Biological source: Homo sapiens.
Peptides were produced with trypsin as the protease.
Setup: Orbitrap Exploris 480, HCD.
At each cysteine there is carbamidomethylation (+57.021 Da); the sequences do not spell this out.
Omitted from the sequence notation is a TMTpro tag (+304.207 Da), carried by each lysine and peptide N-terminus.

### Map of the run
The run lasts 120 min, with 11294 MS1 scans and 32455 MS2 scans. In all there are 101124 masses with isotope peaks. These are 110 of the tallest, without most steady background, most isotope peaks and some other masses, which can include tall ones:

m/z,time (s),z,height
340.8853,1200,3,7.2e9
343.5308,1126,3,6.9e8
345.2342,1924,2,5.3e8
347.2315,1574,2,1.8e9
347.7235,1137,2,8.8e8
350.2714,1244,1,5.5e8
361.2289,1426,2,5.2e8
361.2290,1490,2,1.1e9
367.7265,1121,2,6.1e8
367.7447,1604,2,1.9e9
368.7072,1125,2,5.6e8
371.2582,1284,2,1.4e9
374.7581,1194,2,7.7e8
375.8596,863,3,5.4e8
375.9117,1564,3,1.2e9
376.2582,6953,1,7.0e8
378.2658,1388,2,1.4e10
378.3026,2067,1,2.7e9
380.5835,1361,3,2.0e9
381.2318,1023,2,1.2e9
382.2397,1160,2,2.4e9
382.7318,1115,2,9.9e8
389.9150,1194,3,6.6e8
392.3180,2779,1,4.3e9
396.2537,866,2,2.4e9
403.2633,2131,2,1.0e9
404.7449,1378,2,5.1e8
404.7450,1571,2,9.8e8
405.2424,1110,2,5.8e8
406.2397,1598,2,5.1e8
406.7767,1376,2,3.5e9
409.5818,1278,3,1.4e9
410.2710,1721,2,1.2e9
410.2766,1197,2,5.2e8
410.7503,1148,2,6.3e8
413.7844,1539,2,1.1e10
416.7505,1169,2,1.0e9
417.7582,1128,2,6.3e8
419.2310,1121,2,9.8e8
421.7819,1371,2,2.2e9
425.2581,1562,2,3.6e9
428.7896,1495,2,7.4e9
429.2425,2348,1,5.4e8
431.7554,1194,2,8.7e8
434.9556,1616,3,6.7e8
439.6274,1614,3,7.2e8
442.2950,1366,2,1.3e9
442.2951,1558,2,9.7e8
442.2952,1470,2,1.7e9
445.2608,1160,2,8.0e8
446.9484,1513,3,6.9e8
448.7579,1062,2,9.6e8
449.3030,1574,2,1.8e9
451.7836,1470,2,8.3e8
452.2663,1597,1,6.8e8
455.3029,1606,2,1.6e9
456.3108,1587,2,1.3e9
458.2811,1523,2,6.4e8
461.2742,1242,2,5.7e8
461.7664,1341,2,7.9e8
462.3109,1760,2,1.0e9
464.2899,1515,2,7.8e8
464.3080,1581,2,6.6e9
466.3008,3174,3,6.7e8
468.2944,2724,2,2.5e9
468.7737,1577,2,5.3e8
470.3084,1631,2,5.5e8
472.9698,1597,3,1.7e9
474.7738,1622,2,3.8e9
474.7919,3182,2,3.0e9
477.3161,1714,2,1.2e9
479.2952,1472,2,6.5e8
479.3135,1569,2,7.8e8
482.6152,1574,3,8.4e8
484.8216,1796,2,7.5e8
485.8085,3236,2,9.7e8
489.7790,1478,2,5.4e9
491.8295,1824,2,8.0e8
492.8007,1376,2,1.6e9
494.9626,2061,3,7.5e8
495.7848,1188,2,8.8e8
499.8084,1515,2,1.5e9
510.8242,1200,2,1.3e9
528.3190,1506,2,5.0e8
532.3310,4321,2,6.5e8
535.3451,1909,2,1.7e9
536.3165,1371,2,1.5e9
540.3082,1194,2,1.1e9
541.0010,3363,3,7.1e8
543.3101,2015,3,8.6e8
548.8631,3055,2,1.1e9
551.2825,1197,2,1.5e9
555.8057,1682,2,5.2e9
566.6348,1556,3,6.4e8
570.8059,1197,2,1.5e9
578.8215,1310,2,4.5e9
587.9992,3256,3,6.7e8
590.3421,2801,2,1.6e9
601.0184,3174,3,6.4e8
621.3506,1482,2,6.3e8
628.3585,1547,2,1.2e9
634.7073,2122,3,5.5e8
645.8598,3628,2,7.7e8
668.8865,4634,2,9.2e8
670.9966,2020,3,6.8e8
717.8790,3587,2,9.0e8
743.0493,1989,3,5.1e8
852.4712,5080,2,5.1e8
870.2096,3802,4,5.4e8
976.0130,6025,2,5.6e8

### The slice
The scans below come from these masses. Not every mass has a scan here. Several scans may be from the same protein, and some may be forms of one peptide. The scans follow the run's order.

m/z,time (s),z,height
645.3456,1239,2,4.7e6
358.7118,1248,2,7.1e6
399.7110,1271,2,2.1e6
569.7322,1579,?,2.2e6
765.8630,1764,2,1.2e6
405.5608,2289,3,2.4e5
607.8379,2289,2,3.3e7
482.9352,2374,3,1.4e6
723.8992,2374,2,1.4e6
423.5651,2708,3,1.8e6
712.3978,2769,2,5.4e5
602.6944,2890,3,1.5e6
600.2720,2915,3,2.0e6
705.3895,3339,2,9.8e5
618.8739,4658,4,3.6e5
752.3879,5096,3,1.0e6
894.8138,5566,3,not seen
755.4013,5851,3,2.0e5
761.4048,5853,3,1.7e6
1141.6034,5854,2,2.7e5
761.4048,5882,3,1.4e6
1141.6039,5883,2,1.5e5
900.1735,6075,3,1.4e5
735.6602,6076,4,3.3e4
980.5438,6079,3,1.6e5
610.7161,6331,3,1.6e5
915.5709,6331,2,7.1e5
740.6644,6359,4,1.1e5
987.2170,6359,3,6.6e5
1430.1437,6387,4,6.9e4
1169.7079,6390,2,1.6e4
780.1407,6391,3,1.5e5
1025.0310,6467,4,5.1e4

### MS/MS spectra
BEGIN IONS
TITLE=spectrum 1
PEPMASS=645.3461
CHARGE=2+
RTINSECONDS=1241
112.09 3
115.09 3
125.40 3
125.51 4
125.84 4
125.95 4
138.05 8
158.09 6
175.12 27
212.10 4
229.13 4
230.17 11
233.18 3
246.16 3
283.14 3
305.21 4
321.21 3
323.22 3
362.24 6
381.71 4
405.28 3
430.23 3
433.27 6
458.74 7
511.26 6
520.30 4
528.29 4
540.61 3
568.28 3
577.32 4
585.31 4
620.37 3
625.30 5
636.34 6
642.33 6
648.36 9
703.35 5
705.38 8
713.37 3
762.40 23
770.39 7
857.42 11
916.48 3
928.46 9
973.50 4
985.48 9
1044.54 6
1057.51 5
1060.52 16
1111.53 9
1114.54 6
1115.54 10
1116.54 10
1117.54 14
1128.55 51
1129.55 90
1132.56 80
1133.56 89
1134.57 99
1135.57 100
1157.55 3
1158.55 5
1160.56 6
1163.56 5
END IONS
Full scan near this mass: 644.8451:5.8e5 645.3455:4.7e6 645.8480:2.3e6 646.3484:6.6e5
First choice: GASGAGGPGGAAR [99%]
Protein: E3 ubiquitin-protein ligase TRIM47 (TRIM47, Q96LD4)
Identified fragments: 112.09 = Imm-R-NH3, 158.09 = y1-NH3, 175.12 = y1, 212.10 = internal GGP, 229.13 = y2-NH3, 246.16 = y2, 283.14 = internal AGGP, 305.21 = intact tag, 362.24 = b1, 405.28 = a2, 433.27 = b2, 511.26 = y6-NH3, 520.30 = b3, 528.29 = y6, 568.28 = y7-NH3, 577.32 = b4, 585.31 = y7, 620.37 = a5, 625.30 = y8-NH3, 636.34 = prec-H2O²⁺, 642.33 = y8, 648.36 = b5, 705.38 = b6, 713.37 = y9, 762.40 = b7, 770.39 = y10, 857.42 = y11, 916.48 = b9, 928.46 = y12, 973.50 = b10, 1044.54 = b11

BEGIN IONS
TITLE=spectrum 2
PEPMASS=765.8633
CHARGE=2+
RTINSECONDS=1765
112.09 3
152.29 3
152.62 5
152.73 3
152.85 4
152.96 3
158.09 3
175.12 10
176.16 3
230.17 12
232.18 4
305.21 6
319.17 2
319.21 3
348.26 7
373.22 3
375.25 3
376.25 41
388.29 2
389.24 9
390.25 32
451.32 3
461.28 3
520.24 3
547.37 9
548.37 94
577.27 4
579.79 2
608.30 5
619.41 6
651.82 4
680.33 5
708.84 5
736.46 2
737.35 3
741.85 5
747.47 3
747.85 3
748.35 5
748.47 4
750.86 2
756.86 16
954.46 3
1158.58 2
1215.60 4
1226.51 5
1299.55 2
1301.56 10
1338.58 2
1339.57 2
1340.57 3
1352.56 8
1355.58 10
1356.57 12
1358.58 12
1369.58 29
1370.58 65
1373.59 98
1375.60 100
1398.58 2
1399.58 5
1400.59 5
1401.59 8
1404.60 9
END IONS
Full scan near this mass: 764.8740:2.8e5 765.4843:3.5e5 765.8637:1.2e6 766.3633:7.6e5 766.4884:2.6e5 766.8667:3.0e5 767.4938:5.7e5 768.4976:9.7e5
First choice: no confident match

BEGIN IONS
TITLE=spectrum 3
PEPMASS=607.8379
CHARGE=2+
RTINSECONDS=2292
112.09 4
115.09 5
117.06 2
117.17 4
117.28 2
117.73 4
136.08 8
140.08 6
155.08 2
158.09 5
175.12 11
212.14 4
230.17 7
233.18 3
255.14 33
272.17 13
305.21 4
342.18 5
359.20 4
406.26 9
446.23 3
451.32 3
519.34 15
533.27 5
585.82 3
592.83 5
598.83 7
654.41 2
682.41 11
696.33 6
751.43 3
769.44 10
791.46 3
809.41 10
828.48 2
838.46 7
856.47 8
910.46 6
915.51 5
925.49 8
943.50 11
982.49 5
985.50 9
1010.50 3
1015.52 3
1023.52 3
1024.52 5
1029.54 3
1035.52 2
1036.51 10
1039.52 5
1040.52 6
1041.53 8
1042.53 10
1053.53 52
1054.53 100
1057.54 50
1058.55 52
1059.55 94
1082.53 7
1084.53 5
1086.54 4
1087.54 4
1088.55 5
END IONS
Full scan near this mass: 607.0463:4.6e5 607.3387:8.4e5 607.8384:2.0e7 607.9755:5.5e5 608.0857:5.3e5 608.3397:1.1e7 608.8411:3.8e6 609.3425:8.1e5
First choice: TLYSSSPR [99%]
Protein: Plasma protease C1 inhibitor (SERPING1, P05155)
Identified fragments: 112.09 = Imm-R-NH3, 136.08 = Imm-Y, 158.09 = y1-NH3, 175.12 = y1, 255.14 = y2-NH3, 272.17 = y2, 305.21 = intact tag, 342.18 = y3-NH3, 359.20 = y3, 406.26 = b1, 446.23 = y4, 519.34 = b2, 533.27 = y5, 598.83 = prec-H2O²⁺, 654.41 = a3, 682.41 = b3, 696.33 = y6, 751.43 = b4-H2O, 769.44 = b4, 809.41 = y7, 828.48 = a5, 838.46 = b5-H2O, 856.47 = b5, 915.51 = a6, 925.49 = b6-H2O, 943.50 = b6

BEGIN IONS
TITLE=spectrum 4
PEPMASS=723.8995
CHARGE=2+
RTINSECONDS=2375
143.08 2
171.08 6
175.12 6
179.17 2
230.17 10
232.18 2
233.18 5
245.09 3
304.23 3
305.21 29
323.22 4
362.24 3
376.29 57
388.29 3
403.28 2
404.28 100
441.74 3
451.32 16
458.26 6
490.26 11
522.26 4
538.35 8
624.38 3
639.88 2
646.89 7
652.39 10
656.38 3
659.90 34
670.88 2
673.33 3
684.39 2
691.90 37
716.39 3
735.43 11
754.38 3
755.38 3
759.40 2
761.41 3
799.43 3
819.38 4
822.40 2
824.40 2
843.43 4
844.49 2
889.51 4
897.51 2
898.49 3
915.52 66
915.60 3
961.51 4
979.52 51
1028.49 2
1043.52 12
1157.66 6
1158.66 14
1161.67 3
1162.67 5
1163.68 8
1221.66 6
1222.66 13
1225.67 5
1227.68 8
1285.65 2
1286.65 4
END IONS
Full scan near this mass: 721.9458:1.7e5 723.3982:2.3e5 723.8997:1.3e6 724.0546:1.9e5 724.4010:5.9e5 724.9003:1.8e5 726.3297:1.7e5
First choice: VPM[Oxidation]M[Oxidation]NSK [99%]
Protein: Plasma protease C1 inhibitor (SERPING1, P05155)
Identified fragments: 305.21 = intact tag, 376.29 = a1, 404.28 = b1, 451.32 = y1, 490.26 = y6-CH4SO²⁺, 522.26 = y6²⁺, 538.35 = y2, 652.39 = y3, 691.90 = prec-CH4SO²⁺, 735.43 = y4-CH4SO, 799.43 = y4, 979.52 = y6-CH4SO, 1043.52 = y6

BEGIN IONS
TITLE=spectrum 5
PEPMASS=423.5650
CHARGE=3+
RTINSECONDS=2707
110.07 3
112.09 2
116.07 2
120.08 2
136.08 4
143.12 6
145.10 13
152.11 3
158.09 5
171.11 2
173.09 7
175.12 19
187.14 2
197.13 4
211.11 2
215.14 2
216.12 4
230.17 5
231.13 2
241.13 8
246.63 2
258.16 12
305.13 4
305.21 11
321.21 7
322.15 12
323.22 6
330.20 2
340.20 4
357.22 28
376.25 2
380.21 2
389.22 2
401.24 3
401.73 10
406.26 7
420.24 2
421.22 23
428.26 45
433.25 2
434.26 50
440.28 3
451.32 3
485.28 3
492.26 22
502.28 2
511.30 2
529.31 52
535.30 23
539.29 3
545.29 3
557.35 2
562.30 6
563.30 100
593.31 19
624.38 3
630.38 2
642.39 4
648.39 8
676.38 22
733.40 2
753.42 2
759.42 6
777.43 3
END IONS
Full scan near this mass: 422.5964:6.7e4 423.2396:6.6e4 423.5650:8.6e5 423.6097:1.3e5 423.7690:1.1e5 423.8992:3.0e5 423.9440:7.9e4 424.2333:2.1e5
First choice: EELTAVM[Oxidation]R [99%]
Protein: Amine oxidase [copper-containing] 3 (AOC3, Q16853) (or a close relative)
Identified fragments: 112.09 = Imm-R-NH3, 143.12 = internal AV-CO, 145.10 = internal TA-CO, 158.09 = y1-NH3, 171.11 = internal AV, 173.09 = internal TA, 175.12 = y1, 187.14 = internal LT-CO, 197.13 = internal LT-H2O, 211.11 = y3²⁺, 215.14 = internal LT, 246.63 = y4²⁺, 258.16 = y2-CH4SO, 305.13 = y2-NH3, 305.21 = intact tag, 322.15 = y2, 357.22 = y3-CH4SO, 406.26 = a1, 421.22 = y3, 428.26 = y4-CH4SO, 434.26 = b1, 492.26 = y4, 529.31 = y5-CH4SO, 535.30 = a2, 545.29 = b2-H2O, 563.30 = b2, 593.31 = y5, 642.39 = y6-CH4SO, 648.39 = a3, 676.38 = b3, 759.42 = b4-H2O, 777.43 = b4

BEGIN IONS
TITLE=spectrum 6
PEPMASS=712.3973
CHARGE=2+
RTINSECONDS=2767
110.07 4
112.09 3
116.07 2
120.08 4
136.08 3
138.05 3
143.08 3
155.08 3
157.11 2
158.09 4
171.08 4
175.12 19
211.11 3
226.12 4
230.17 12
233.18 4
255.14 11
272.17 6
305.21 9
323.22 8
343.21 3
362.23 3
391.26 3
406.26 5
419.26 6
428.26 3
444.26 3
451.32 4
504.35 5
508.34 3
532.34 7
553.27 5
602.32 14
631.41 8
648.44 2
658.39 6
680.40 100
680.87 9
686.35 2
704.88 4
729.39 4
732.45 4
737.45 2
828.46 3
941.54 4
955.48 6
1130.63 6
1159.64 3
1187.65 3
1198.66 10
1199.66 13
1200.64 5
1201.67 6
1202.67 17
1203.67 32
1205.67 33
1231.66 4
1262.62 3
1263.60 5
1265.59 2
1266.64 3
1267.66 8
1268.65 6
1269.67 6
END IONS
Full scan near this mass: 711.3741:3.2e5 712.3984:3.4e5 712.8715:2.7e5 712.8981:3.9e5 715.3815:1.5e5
First choice: NLVTM[Oxidation]TTAPR [99%]
Protein: Amine oxidase [copper-containing] 3 (AOC3, Q16853)
Identified fragments: 112.09 = Imm-R-NH3, 157.11 = y1-H2O, 158.09 = y1-NH3, 175.12 = y1, 255.14 = y2-NH3, 272.17 = y2, 305.21 = intact tag, 343.21 = y3, 391.26 = a1, 419.26 = b1, 444.26 = y4, 504.35 = a2, 532.34 = b2, 631.41 = b3, 680.40 = prec-CH4SO²⁺, 729.39 = y7-CH4SO, 732.45 = b4, 828.46 = y8-CH4SO, 941.54 = y9-CH4SO, 1231.66 = b9-H2O

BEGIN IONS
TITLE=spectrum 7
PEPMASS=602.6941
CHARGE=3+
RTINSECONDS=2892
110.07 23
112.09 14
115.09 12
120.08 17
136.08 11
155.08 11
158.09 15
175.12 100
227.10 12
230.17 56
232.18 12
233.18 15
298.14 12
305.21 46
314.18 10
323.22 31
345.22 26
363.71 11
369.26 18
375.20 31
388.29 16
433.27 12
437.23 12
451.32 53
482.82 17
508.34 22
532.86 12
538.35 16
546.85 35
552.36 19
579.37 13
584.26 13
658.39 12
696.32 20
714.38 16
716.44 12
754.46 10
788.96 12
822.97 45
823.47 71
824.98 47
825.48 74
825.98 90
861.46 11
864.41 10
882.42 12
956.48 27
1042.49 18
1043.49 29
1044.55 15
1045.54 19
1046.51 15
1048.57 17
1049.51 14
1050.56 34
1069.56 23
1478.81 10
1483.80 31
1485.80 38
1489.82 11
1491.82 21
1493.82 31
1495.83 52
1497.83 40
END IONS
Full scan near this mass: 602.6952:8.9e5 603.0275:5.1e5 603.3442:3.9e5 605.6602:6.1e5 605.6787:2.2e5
First choice: KINQLPEAER [99%]
Protein: Transmembrane protein 126A (TMEM126A, Q9H061)
Identified fragments: 112.09 = Imm-R-NH3, 158.09 = y1-NH3, 175.12 = y1, 298.14 = internal PEA, 305.21 = intact tag, 369.26 = b1²⁺, 375.20 = y3, 482.82 = b3²⁺, 546.85 = b4²⁺, 584.26 = y5-NH3, 714.38 = y6, 716.44 = b7²⁺, 956.48 = y8, 1069.56 = y9

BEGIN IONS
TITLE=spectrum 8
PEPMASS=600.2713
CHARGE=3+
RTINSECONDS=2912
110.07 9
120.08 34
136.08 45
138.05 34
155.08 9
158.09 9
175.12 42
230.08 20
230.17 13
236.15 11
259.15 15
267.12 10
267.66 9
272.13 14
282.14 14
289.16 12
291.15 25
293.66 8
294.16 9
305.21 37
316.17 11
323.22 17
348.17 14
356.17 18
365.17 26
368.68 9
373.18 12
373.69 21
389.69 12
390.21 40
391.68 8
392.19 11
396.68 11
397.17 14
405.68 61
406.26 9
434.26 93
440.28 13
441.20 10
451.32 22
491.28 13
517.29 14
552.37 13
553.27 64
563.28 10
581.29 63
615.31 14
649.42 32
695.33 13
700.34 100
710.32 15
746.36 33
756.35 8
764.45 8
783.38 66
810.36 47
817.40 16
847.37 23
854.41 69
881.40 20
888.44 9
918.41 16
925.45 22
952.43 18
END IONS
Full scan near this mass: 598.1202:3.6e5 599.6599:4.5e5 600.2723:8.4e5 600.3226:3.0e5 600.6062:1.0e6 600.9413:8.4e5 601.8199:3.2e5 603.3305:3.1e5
First choice: EM[Oxidation]NDAAM[Oxidation]FYTNR [99%]
Protein: Adenylyl cyclase-associated protein 1 (CAP1, Q01518)
Identified fragments: 120.08 = Imm-F, 136.08 = Imm-Y, 158.09 = y1-NH3, 175.12 = y1, 230.08 = internal ND, 272.13 = y2-NH3, 289.16 = y2, 305.21 = intact tag, 373.18 = y3-NH3, 390.21 = y3, 406.26 = a1, 434.26 = b1, 517.29 = b2-CH4SO, 553.27 = y4, 563.28 = b2-H2O, 581.29 = b2, 695.33 = b3, 700.34 = y5, 746.36 = b4-CH4SO, 783.38 = y6-CH4SO, 810.36 = b4, 817.40 = b5-CH4SO, 847.37 = y6, 854.41 = y7-CH4SO, 881.40 = b5, 888.44 = b6-CH4SO, 918.41 = y7, 925.45 = y8-CH4SO, 952.43 = b6

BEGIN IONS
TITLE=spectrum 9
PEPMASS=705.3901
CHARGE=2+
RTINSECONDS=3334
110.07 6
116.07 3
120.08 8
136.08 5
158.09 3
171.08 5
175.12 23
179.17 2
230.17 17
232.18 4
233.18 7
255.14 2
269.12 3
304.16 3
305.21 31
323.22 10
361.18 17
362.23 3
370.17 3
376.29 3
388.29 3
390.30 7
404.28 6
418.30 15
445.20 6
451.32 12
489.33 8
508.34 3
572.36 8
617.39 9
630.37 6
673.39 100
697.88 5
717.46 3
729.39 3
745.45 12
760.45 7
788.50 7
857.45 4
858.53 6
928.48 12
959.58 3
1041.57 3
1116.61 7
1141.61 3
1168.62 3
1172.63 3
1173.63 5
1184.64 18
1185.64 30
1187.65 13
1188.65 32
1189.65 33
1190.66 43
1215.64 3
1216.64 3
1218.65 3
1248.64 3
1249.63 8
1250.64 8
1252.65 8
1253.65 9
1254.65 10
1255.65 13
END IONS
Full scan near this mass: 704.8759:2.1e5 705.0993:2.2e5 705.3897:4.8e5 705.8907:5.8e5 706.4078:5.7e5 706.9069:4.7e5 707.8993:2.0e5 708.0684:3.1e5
First choice: LAQQLTM[Oxidation]ER [90%]
Protein: Protein NOXP20 (FAM114A1, Q8IWE2)
Identified fragments: 158.09 = y1-NH3, 175.12 = y1, 304.16 = y2, 305.21 = intact tag, 390.30 = a1, 418.30 = b1, 489.33 = b2, 617.39 = b3, 673.39 = prec-CH4SO²⁺, 717.46 = a4, 729.39 = y6-CH4SO, 745.45 = b4, 857.45 = y7-CH4SO, 858.53 = b5, 928.48 = y8-CH4SO, 959.58 = b6

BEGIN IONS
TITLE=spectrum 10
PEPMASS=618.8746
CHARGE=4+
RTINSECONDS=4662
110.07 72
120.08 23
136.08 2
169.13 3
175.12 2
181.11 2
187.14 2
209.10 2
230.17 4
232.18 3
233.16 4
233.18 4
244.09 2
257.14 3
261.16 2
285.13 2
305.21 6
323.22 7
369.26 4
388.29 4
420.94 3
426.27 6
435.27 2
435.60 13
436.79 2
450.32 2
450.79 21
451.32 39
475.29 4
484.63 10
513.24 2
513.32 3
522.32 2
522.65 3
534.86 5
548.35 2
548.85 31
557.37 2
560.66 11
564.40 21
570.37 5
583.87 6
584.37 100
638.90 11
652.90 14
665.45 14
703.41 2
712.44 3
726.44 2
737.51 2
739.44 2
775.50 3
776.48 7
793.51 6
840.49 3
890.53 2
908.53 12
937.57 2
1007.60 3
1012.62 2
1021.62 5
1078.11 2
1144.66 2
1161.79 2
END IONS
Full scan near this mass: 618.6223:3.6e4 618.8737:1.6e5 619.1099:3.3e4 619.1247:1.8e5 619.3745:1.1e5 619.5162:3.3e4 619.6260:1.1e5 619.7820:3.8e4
First choice: KYPVAHFIDQTLK [99%]
Protein: Plasma protease C1 inhibitor (SERPING1, P05155)
Identified fragments: 110.07 = Imm-H, 120.08 = Imm-F, 136.08 = Imm-Y, 181.11 = internal AH-CO, 209.10 = internal AH, 233.16 = internal FI-CO, 244.09 = internal DQ, 257.14 = internal HF-CO, 261.16 = internal FI, 285.13 = internal HF, 305.21 = intact tag, 369.26 = b1²⁺, 435.60 = b6³⁺, 450.79 = b2²⁺, 451.32 = y1, 484.63 = b7³⁺, 513.24 = internal HFID, 522.32 = b8³⁺, 522.65 = b8³⁺+i, 548.85 = b4²⁺, 560.66 = b9³⁺, 564.40 = y2, 584.37 = b5²⁺, 652.90 = b6²⁺, 665.45 = y3, 726.44 = b7²⁺, 737.51 = b1, 775.50 = y4-H2O, 776.48 = y4-NH3, 793.51 = y4, 840.49 = b9²⁺, 890.53 = y5-H2O, 908.53 = y5, 1021.62 = y6

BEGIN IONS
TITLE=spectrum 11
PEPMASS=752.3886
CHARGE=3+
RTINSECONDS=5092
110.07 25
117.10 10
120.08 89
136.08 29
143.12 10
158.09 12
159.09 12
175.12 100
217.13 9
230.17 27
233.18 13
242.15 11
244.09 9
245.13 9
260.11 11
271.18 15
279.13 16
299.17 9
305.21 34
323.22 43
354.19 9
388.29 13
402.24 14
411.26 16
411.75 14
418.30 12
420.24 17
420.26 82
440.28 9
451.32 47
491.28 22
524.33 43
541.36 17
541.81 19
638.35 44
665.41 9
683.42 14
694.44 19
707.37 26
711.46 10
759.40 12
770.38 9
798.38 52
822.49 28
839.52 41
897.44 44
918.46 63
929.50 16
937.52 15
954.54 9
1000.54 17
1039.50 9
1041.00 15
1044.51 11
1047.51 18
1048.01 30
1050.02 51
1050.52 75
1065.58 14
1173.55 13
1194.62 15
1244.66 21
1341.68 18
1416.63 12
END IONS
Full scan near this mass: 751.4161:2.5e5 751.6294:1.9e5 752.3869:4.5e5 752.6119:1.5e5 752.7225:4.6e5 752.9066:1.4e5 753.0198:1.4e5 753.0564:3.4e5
First choice: DAFCVFEQN[Deamidated]QGLPLRR [99%]
Protein: Amine oxidase [copper-containing] 3 (AOC3, Q16853)
Identified fragments: 120.08 = Imm-F, 158.09 = y1-NH3, 175.12 = y1, 244.09 = internal QN[Deamidated], 260.11 = internal CV, 271.18 = y4²⁺, 299.17 = internal QGL, 305.21 = intact tag, 411.75 = y7-NH3²⁺, 420.24 = b1, 420.26 = y7²⁺, 491.28 = b2, 524.33 = y4-NH3, 541.36 = y4, 541.81 = y9²⁺, 638.35 = b3, 694.44 = y6-NH3, 711.46 = y6, 770.38 = a4, 798.38 = b4, 822.49 = y7-NH3, 839.52 = y7, 897.44 = b5, 918.46 = y15²⁺, 937.52 = y8-NH3, 954.54 = y8, 1044.51 = b6, 1065.58 = y9-NH3, 1173.55 = b7, 1194.62 = y10-NH3, 1341.68 = y11-NH3, 1416.63 = b9

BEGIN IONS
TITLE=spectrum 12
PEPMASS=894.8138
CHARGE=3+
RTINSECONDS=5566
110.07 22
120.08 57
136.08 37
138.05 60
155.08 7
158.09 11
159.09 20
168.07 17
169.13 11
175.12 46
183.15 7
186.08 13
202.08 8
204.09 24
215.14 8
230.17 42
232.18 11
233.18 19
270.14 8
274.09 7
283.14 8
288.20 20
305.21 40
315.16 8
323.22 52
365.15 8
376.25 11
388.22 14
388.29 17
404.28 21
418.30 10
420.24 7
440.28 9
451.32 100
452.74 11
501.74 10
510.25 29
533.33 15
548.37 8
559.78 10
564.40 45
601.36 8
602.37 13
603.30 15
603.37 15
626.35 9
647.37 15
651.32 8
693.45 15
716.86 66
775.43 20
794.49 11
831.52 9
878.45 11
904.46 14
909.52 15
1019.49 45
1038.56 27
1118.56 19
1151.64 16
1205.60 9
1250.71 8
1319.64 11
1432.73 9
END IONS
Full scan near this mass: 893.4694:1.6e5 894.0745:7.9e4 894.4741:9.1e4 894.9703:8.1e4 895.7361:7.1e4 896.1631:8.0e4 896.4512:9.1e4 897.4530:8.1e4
First choice: VENQEN[Deamidated]VSNLVIEDTELK [99%]
Protein: Adenylyl cyclase-associated protein 1 (CAP1, Q01518)
Identified fragments: 305.21 = intact tag, 315.16 = internal SNL, 404.28 = b1, 451.32 = y1, 533.33 = b2, 564.40 = y2, 647.37 = b3, 693.45 = y3, 775.43 = b4, 794.49 = y4, 904.46 = b5, 909.52 = y5, 1019.49 = b6, 1038.56 = y6, 1118.56 = b7, 1151.64 = y7, 1205.60 = b8, 1250.71 = y8, 1319.64 = b9, 1432.73 = b10

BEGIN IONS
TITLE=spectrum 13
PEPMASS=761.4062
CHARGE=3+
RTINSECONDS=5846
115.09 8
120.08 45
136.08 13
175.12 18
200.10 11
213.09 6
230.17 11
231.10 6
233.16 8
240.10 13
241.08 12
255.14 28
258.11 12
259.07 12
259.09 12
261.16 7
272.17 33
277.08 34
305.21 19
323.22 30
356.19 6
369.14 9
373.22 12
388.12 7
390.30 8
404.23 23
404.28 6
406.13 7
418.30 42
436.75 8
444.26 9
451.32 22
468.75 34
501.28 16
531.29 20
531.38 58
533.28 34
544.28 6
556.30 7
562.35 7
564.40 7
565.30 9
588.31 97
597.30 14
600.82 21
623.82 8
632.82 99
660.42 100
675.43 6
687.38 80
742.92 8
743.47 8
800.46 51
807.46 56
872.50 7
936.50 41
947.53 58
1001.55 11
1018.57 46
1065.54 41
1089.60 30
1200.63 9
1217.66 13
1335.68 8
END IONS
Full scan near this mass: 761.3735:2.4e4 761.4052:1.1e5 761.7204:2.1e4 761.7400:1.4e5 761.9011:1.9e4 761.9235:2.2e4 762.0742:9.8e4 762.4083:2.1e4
First choice: LLEM[Oxidation]EEQAAFLVGSATPR [99%]
Protein: Amine oxidase [copper-containing] 3 (AOC3, Q16853)
Identified fragments: 120.08 = Imm-F, 175.12 = y1, 200.10 = internal QA, 231.10 = internal EE-CO, 233.16 = internal FL-CO, 240.10 = internal EQ-H2O, 241.08 = internal EE-H2O, 255.14 = y2-NH3, 258.11 = internal EQ, 259.07 = internal EM[Oxidation]-H2O, 259.09 = internal EE, 261.16 = internal FL, 272.17 = y2, 277.08 = internal EM[Oxidation], 305.21 = intact tag, 356.19 = y3-NH3, 373.22 = y3, 388.12 = internal EM[Oxidation]E-H2O, 390.30 = a1, 406.13 = internal EM[Oxidation]E, 418.30 = b1, 444.26 = y4, 501.28 = y10-NH3²⁺, 531.29 = y5, 531.38 = b2, 588.31 = y6, 600.82 = y12-NH3²⁺, 660.42 = b3, 687.38 = y7, 800.46 = y8, 807.46 = b4, 872.50 = b5-CH4SO, 936.50 = b5, 947.53 = y9, 1001.55 = y10-NH3, 1018.57 = y10, 1065.54 = b6, 1089.60 = y11, 1200.63 = y12-NH3, 1217.66 = y12, 1335.68 = b9

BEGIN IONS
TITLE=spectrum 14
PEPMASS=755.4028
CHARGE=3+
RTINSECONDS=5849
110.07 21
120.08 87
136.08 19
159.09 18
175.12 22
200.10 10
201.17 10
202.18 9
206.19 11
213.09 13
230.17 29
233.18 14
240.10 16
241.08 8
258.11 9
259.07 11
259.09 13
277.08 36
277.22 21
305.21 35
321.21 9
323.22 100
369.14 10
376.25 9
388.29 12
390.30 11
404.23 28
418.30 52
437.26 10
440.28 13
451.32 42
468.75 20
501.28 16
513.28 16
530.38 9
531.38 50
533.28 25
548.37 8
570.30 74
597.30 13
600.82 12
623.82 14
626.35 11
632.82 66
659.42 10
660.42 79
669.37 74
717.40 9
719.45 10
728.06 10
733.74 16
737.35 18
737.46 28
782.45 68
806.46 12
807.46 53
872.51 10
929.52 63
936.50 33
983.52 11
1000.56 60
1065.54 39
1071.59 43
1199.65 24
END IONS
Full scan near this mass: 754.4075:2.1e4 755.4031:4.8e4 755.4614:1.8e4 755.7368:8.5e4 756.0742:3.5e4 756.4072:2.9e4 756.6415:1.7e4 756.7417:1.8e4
Relative to scan 13, this peptide measures about 18.01 Da lighter. The peaks in common include that scan's b1, b2, b3, b4, b5, b6 and y1. Moved by the same mass: scan 13's y5 to 513.28, y6 to 570.30, y7 to 669.37, y8 to 782.45, y9 to 929.52.
First choice: LLEM[Oxidation]EEQAAFLVGSAT[Dehydrated]PR [50%]; or LLEM[Oxidation]EEQAAFLVGS[Dehydrated]ATPR [35%]
Protein: Amine oxidase [copper-containing] 3 (AOC3, Q16853)
Identified fragments for the first candidate: 120.08 = Imm-F, 175.12 = y1, 200.10 = internal QA, 240.10 = internal EQ-H2O, 241.08 = internal EE-H2O, 258.11 = internal EQ, 259.07 = internal EM[Oxidation]-H2O, 259.09 = internal EE, 277.08 = internal EM[Oxidation], 305.21 = intact tag, 390.30 = a1, 418.30 = b1, 513.28 = y5, 531.38 = b2, 570.30 = y6, 660.42 = b3, 669.37 = y7, 782.45 = y8, 807.46 = b4, 872.51 = b5-CH4SO, 929.52 = y9, 936.50 = b5, 983.52 = y10-NH3, 1000.56 = y10, 1065.54 = b6, 1071.59 = y11, 1199.65 = y12

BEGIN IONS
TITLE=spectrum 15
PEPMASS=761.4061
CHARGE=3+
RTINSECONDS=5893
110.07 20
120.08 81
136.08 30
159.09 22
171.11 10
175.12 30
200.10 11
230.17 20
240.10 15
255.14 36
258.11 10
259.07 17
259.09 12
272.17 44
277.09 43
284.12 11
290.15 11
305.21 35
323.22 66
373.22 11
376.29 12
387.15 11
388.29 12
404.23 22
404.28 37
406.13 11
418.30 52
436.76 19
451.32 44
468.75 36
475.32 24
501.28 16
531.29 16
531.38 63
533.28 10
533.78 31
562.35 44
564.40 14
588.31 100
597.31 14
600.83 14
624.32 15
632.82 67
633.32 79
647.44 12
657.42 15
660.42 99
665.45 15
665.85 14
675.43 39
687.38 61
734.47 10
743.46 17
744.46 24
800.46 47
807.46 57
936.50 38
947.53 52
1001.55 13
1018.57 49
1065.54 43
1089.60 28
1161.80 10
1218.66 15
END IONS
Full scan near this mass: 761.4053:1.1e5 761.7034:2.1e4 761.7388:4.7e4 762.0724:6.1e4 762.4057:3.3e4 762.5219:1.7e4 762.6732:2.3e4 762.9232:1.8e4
Same precursor as scan 13. The peaks in common include that scan's y3, y5, y6, y7, y8, y9, y10 and y11.
First choice: LLEM[Oxidation]EEQAAFLVGSATPR [99%]
Protein: Amine oxidase [copper-containing] 3 (AOC3, Q16853)
Identified fragments: 120.08 = Imm-F, 175.12 = y1, 200.10 = internal QA, 240.10 = internal EQ-H2O, 255.14 = y2-NH3, 258.11 = internal EQ, 259.07 = internal EM[Oxidation]-H2O, 259.09 = internal EE, 272.17 = y2, 277.09 = internal EM[Oxidation], 290.15 = internal AAF, 305.21 = intact tag, 373.22 = y3, 387.15 = internal EEQ, 406.13 = internal EM[Oxidation]E, 418.30 = b1, 501.28 = y10-NH3²⁺, 531.29 = y5, 531.38 = b2, 588.31 = y6, 600.83 = y12-NH3²⁺, 660.42 = b3, 687.38 = y7, 743.46 = b4-CH4SO, 800.46 = y8, 807.46 = b4, 936.50 = b5, 947.53 = y9, 1001.55 = y10-NH3, 1018.57 = y10, 1065.54 = b6, 1089.60 = y11

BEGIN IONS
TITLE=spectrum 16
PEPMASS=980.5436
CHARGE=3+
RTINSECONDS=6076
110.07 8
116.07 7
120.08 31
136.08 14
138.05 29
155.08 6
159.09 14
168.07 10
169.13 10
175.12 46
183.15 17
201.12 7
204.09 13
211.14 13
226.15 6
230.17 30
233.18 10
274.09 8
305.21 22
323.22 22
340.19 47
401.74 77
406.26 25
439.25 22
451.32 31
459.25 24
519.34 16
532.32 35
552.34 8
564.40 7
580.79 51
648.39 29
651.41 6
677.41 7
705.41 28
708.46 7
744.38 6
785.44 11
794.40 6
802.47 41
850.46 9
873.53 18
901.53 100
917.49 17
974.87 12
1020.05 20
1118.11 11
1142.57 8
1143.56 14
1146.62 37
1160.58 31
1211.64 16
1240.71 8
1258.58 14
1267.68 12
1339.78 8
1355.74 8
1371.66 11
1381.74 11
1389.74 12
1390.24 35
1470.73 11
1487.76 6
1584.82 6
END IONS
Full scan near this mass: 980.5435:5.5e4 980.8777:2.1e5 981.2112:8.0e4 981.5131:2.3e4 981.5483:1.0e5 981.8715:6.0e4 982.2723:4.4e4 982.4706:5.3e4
First choice: TLEGPVPLEVIVIDQN[Deamidated]DNRPIFR [98%]
Protein: Cadherin-13 (CDH13, P55290)
Identified fragments: 120.08 = Imm-F, 155.08 = internal GP, 175.12 = y1, 183.15 = internal PL-CO, 211.14 = internal PL, 305.21 = intact tag, 340.19 = internal PLE, 401.74 = y6²⁺, 406.26 = b1, 439.25 = internal VPLE, 459.25 = y7²⁺, 519.34 = b2, 532.32 = y4, 552.34 = internal PLEVI, 580.79 = y9²⁺, 648.39 = b3, 651.41 = internal PLEVIV, 677.41 = a4, 705.41 = b4, 744.38 = y12²⁺, 785.44 = y6-NH3, 802.47 = b5, 850.46 = y14²⁺, 873.53 = a6, 901.53 = b6, 917.49 = y7, 974.87 = prec-NH3³⁺, 1020.05 = y17²⁺, 1118.11 = y19²⁺, 1142.57 = y9-H2O, 1143.56 = y9-NH3, 1146.62 = y20²⁺, 1160.58 = y9, 1240.71 = b9, 1258.58 = y10-NH3, 1267.68 = y22²⁺, 1339.78 = b10, 1371.66 = y11-NH3, 1470.73 = y12-NH3, 1487.76 = y12

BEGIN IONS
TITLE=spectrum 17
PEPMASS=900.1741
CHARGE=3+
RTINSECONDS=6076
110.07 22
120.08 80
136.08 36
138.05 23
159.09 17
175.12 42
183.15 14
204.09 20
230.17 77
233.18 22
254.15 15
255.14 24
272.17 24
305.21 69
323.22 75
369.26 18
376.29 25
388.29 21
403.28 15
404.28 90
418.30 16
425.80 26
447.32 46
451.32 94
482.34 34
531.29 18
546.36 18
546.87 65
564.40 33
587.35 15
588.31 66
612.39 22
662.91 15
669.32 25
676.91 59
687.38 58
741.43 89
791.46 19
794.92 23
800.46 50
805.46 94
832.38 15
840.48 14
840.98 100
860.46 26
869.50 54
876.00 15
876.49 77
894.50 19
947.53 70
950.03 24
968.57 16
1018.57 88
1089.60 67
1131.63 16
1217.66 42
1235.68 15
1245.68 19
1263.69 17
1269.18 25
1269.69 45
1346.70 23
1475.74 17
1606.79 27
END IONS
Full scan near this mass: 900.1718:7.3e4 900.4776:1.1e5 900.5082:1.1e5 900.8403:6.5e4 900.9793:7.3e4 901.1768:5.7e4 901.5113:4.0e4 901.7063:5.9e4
Compared with scan 13, the neutral mass is about 416.30 Da heavier. Shared peaks include that scan's y5, y6, y7, y8, y9, y10, y11 and y12.
First choice: KLLEMEEQAAFLVGSATPR [99%]
Protein: Amine oxidase [copper-containing] 3 (AOC3, Q16853)
Identified fragments: 120.08 = Imm-F, 175.12 = y1, 255.14 = y2-NH3, 272.17 = y2, 305.21 = intact tag, 369.26 = b1²⁺, 425.80 = b2²⁺, 482.34 = b3²⁺, 531.29 = y5, 546.87 = b4²⁺, 588.31 = y6, 612.39 = b5²⁺, 676.91 = b6²⁺, 687.38 = y7, 741.43 = b7²⁺, 800.46 = y8, 805.46 = b8²⁺, 840.98 = b9²⁺, 876.49 = b10²⁺, 894.50 = prec-NH3³⁺, 947.53 = y9, 950.03 = b11²⁺, 1018.57 = y10, 1089.60 = y11, 1217.66 = y12, 1346.70 = y13, 1475.74 = y14, 1606.79 = y15

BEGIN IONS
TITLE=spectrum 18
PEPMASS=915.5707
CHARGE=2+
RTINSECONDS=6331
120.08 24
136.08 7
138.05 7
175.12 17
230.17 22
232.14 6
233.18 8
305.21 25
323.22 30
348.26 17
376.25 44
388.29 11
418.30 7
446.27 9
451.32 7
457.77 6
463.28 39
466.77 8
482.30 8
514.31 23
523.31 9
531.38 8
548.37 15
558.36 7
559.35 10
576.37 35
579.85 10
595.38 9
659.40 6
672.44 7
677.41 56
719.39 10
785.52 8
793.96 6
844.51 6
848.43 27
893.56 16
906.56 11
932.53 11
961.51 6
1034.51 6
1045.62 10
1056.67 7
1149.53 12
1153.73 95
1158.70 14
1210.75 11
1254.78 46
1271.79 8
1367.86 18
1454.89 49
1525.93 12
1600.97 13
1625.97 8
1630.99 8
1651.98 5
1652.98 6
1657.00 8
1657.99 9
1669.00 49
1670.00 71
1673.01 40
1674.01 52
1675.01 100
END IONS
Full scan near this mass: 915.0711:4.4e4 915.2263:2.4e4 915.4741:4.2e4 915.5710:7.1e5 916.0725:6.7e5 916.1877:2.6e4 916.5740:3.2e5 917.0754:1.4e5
First choice: ASITPGTILIILTGR [99%]
Protein: Large ribosomal subunit protein eL6 (RPL6, Q02878)
Identified fragments: 175.12 = y1, 232.14 = y2, 305.21 = intact tag, 348.26 = a1, 376.25 = b1, 446.27 = y4, 463.28 = b2, 482.30 = internal PGTIL, 548.37 = a3, 558.36 = b3-H2O, 559.35 = y5, 576.37 = b3, 595.38 = internal PGTILI, 659.40 = b4-H2O, 672.44 = y6, 677.41 = b4, 785.52 = y7, 906.56 = prec-H2O²⁺, 932.53 = b7, 1045.62 = b8, 1056.67 = y10, 1153.73 = y11, 1158.70 = b9, 1254.78 = y12, 1271.79 = b10, 1367.86 = y13, 1454.89 = y14

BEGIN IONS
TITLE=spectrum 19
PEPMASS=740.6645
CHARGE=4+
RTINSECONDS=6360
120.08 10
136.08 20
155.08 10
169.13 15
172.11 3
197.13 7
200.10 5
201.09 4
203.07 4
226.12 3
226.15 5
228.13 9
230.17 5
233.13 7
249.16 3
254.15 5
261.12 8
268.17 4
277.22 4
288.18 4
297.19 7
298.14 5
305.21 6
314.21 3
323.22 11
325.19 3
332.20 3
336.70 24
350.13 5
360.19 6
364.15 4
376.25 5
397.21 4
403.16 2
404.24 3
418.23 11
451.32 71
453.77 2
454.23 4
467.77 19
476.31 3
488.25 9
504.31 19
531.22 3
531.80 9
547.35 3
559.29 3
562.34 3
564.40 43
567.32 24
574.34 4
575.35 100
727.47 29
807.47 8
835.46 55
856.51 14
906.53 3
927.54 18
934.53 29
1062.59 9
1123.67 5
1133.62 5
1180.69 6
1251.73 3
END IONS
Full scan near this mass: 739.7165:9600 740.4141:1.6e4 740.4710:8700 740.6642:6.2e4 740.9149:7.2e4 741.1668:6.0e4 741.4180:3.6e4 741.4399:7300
First choice: AGAAPYVQAFDSLLAGPVAEYLK [99%]
Protein: Adenylyl cyclase-associated protein 1 (CAP1, Q01518)
Identified fragments: 120.08 = Imm-F, 136.08 = Imm-Y, 155.08 = internal GP, 169.13 = internal PV-CO, 172.11 = internal QA-CO, 197.13 = internal PV, 200.10 = internal QA, 201.09 = internal AE, 203.07 = internal DS, 226.12 = internal AGP, 228.13 = internal VQ, 233.13 = internal PY-CO, 254.15 = internal GPV, 261.12 = internal PY, 268.17 = internal PVA, 305.21 = intact tag, 314.21 = internal SLL, 325.19 = internal AGPV, 350.13 = internal FDS, 360.19 = internal PYV, 364.15 = internal AEY, 376.25 = b1, 397.21 = internal PVAE, 451.32 = y1, 476.31 = a3, 488.25 = internal PYVQ, 504.31 = b3, 547.35 = a4, 559.29 = internal PYVQA, 562.34 = y7²⁺, 564.40 = y2, 575.35 = b4, 727.47 = y3, 807.47 = a6, 835.46 = b6, 856.51 = y4, 906.53 = a7, 927.54 = y5, 934.53 = b7, 1062.59 = b8, 1123.67 = y7, 1133.62 = b9, 1180.69 = y8, 1251.73 = y9

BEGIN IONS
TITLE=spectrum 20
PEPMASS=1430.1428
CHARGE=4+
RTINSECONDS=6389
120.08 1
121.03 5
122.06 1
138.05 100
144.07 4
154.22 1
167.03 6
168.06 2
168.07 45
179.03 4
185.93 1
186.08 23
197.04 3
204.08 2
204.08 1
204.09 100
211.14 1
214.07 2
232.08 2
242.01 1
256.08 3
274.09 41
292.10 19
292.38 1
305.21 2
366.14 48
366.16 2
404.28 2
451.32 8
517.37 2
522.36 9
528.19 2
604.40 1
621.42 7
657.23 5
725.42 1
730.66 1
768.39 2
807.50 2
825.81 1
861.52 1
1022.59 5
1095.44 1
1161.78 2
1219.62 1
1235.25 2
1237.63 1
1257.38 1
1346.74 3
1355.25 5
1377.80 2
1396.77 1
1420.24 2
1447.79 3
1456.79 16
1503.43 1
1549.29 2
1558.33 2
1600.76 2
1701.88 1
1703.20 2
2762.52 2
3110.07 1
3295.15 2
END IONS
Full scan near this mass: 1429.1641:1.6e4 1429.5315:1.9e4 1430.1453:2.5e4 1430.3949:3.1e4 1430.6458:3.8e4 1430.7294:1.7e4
First choice: VLSNNSDANLELINTWVAK, glycosylated (about 3008 Da of glycan, composition uncertain) [90%]
Protein: Plasma protease C1 inhibitor (SERPING1, P05155)
Identified fragments: 138.05 = HexNAc fragment oxonium, 144.07 = HexNAc fragment oxonium, 168.07 = HexNAc-2H2O oxonium, 186.08 = HexNAc-H2O oxonium, 204.09 = HexNAc oxonium, 274.09 = NeuAc-H2O oxonium, 292.10 = NeuAc oxonium, 305.21 = intact tag, 366.14 = HexHexNAc oxonium, 404.28 = b1, 451.32 = y1, 517.37 = b2, 522.36 = y2, 528.19 = Hex2HexNAc oxonium, 604.40 = b3, 621.42 = y3, 657.23 = HexHexNAcNeuAc oxonium, 807.50 = y4, 1022.59 = y6, 1219.62 = b9, 1355.25 = Y0²⁺, 1377.80 = y9, 1456.79 = Y1²⁺, 1558.33 = Y2²⁺

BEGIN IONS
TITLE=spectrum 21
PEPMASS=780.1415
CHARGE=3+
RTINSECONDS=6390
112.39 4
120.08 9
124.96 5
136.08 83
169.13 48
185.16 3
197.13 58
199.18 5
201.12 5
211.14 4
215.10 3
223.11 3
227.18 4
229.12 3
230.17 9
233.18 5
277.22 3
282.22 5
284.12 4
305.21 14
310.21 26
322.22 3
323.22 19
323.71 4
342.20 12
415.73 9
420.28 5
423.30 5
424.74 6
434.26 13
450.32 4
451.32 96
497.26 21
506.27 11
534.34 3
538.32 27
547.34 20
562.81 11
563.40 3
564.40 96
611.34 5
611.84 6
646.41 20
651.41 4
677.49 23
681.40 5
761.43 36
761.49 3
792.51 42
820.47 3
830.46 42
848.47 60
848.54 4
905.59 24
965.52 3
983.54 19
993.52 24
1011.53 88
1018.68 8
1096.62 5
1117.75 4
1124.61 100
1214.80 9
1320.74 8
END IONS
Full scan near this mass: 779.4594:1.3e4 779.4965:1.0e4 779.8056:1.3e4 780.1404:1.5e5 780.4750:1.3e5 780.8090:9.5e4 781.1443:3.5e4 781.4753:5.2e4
First choice: EIVDSYLPVILDIIK [99%]
Protein: Prosaposin (PSAP, P07602)
Identified fragments: 136.08 = Imm-Y, 169.13 = internal PV-CO, 197.13 = internal PV, 199.18 = internal IL-CO, 201.12 = internal LD-CO, 211.14 = internal LP, 215.10 = internal VD, 227.18 = internal IL, 229.12 = internal LD, 305.21 = intact tag, 310.21 = internal LPV, 342.20 = internal ILD, 423.30 = internal LPVI, 434.26 = b1, 451.32 = y1, 538.32 = internal PVILD, 547.34 = b2, 564.40 = y2, 646.41 = b3, 651.41 = internal PVILDI, 677.49 = y3, 761.43 = b4, 792.51 = y4, 820.47 = a5, 830.46 = b5-H2O, 848.47 = b5, 905.59 = y5, 983.54 = a6, 993.52 = b6-H2O, 1011.53 = b6, 1018.68 = y6, 1096.62 = a7, 1117.75 = y7, 1124.61 = b7, 1214.80 = y8, 1320.74 = b9

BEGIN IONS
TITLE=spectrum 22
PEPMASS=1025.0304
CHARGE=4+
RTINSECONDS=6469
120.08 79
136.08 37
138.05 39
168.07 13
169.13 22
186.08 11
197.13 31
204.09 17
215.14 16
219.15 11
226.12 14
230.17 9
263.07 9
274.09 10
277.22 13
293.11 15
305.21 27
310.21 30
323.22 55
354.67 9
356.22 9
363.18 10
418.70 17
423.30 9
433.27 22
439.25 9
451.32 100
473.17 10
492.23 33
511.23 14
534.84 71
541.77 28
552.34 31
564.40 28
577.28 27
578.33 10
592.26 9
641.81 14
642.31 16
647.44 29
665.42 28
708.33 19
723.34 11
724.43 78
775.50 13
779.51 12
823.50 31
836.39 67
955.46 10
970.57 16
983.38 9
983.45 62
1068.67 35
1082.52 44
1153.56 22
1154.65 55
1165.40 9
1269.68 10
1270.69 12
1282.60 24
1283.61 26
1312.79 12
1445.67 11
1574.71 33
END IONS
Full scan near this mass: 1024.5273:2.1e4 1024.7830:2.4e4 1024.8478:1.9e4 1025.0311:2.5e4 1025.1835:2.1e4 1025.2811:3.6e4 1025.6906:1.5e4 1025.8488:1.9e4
First choice: QCDQFVAEYEPVLIEILVEVM[Oxidation]DPSFVCLK picked at isotope +2 [65%]; or QCDQFVAEYEP[Oxidation]VLIEILVEVMDPSFVCLK picked at isotope +2 [30%]
Protein: Prosaposin (PSAP, P07602)
Identified fragments for the first candidate: 120.08 = Imm-F, 136.08 = Imm-Y, 169.13 = internal PV-CO, 197.13 = internal PV, 263.07 = internal M[Oxidation]D, 293.11 = internal EY, 305.21 = intact tag, 310.21 = internal PVL, 356.22 = internal LIE, 423.30 = internal PVLI, 433.27 = b1, 439.25 = internal EPVL, 451.32 = y1, 552.34 = internal PVLIE, 564.40 = y2, 665.42 = internal PVLIEI, 708.33 = b3, 724.43 = y3, 823.50 = y4, 836.39 = b4, 955.46 = a5, 970.57 = y5, 983.45 = b5, 1082.52 = b6, 1153.56 = b7, 1154.65 = y7, 1269.68 = y8, 1270.69 = y8+i, 1282.60 = b8, 1283.61 = b8+i, 1445.67 = b9, 1574.71 = b10

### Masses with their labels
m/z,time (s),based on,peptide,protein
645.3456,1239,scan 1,GASGAGGPGGAAR,TRIM47
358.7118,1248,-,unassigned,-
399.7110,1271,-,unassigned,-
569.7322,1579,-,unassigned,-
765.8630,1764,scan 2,unassigned,-
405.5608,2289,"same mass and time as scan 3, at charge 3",TLYSSSPR,SERPING1
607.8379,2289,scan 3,TLYSSSPR,SERPING1
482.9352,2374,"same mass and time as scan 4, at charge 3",VPM[Oxidation]M[Oxidation]NSK,SERPING1
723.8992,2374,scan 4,VPM[Oxidation]M[Oxidation]NSK,SERPING1
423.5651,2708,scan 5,EELTAVM[Oxidation]R,AOC3 (or a close relative)
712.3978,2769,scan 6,NLVTM[Oxidation]TTAPR,AOC3
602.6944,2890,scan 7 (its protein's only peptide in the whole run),KINQLPEAER,TMEM126A (rests on one peptide)
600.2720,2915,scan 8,EM[Oxidation]NDAAM[Oxidation]FYTNR,CAP1
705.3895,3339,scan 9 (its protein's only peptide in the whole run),LAQQLTM[Oxidation]ER,FAM114A1 (rests on one peptide)
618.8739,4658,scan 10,KYPVAHFIDQTLK,SERPING1
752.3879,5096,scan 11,DAFCVFEQN[Deamidated]QGLPLRR,AOC3
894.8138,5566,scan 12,VENQEN[Deamidated]VSNLVIEDTELK,CAP1
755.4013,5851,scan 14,LLEM[Oxidation]EEQAAFLVGSAT[Dehydrated]PR (site uncertain),AOC3
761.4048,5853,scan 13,LLEM[Oxidation]EEQAAFLVGSATPR,AOC3
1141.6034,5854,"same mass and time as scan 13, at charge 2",LLEM[Oxidation]EEQAAFLVGSATPR,AOC3
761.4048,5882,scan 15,LLEM[Oxidation]EEQAAFLVGSATPR,AOC3
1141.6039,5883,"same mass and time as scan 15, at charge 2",LLEM[Oxidation]EEQAAFLVGSATPR,AOC3
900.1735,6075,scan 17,KLLEMEEQAAFLVGSATPR,AOC3
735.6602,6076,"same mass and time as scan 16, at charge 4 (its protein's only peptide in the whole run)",TLEGPVPLEVIVIDQN[Deamidated]DNRPIFR,CDH13 (rests on one peptide)
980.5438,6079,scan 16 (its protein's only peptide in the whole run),TLEGPVPLEVIVIDQN[Deamidated]DNRPIFR,CDH13 (rests on one peptide)
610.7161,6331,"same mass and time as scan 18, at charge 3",ASITPGTILIILTGR,RPL6
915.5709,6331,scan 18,ASITPGTILIILTGR,RPL6
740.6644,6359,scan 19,AGAAPYVQAFDSLLAGPVAEYLK,CAP1
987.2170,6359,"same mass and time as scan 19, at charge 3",AGAAPYVQAFDSLLAGPVAEYLK,CAP1
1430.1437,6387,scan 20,"VLSNNSDANLELINTWVAK with an N-glycan of about 3008 Da, composition not settled",SERPING1
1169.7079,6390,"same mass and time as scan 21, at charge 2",EIVDSYLPVILDIIK,PSAP
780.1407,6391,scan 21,EIVDSYLPVILDIIK,PSAP
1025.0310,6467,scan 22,QCDQFVAEYEPVLIEILVEVM[Oxidation]DPSFVCLK picked at isotope +2 (site uncertain),PSAP

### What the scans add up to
- Scans 3, 4, 10 and 20: 4 peptides of Plasma protease C1 inhibitor (SERPING1, P05155). These scans cover residues 242-268 and 322-341 of its 500 residues.
- Scans 5, 6, 11, 13, 14, 15 and 17: 5 peptides of Amine oxidase [copper-containing] 3 (AOC3, Q16853). These scans cover residues 66-73, 207-216, 427-442 and 567-585 of its 763 residues. 1 of the peptides could also come from a close relative.
- Scans 8, 12 and 19: 3 peptides of Adenylyl cyclase-associated protein 1 (CAP1, Q01518). These scans cover residues 38-60, 156-167 and 331-348 of its 475 residues.
- Scans 21 and 22: 2 peptides of Prosaposin (PSAP, P07602). These scans cover residues 108-122 and 450-478 of its 524 residues.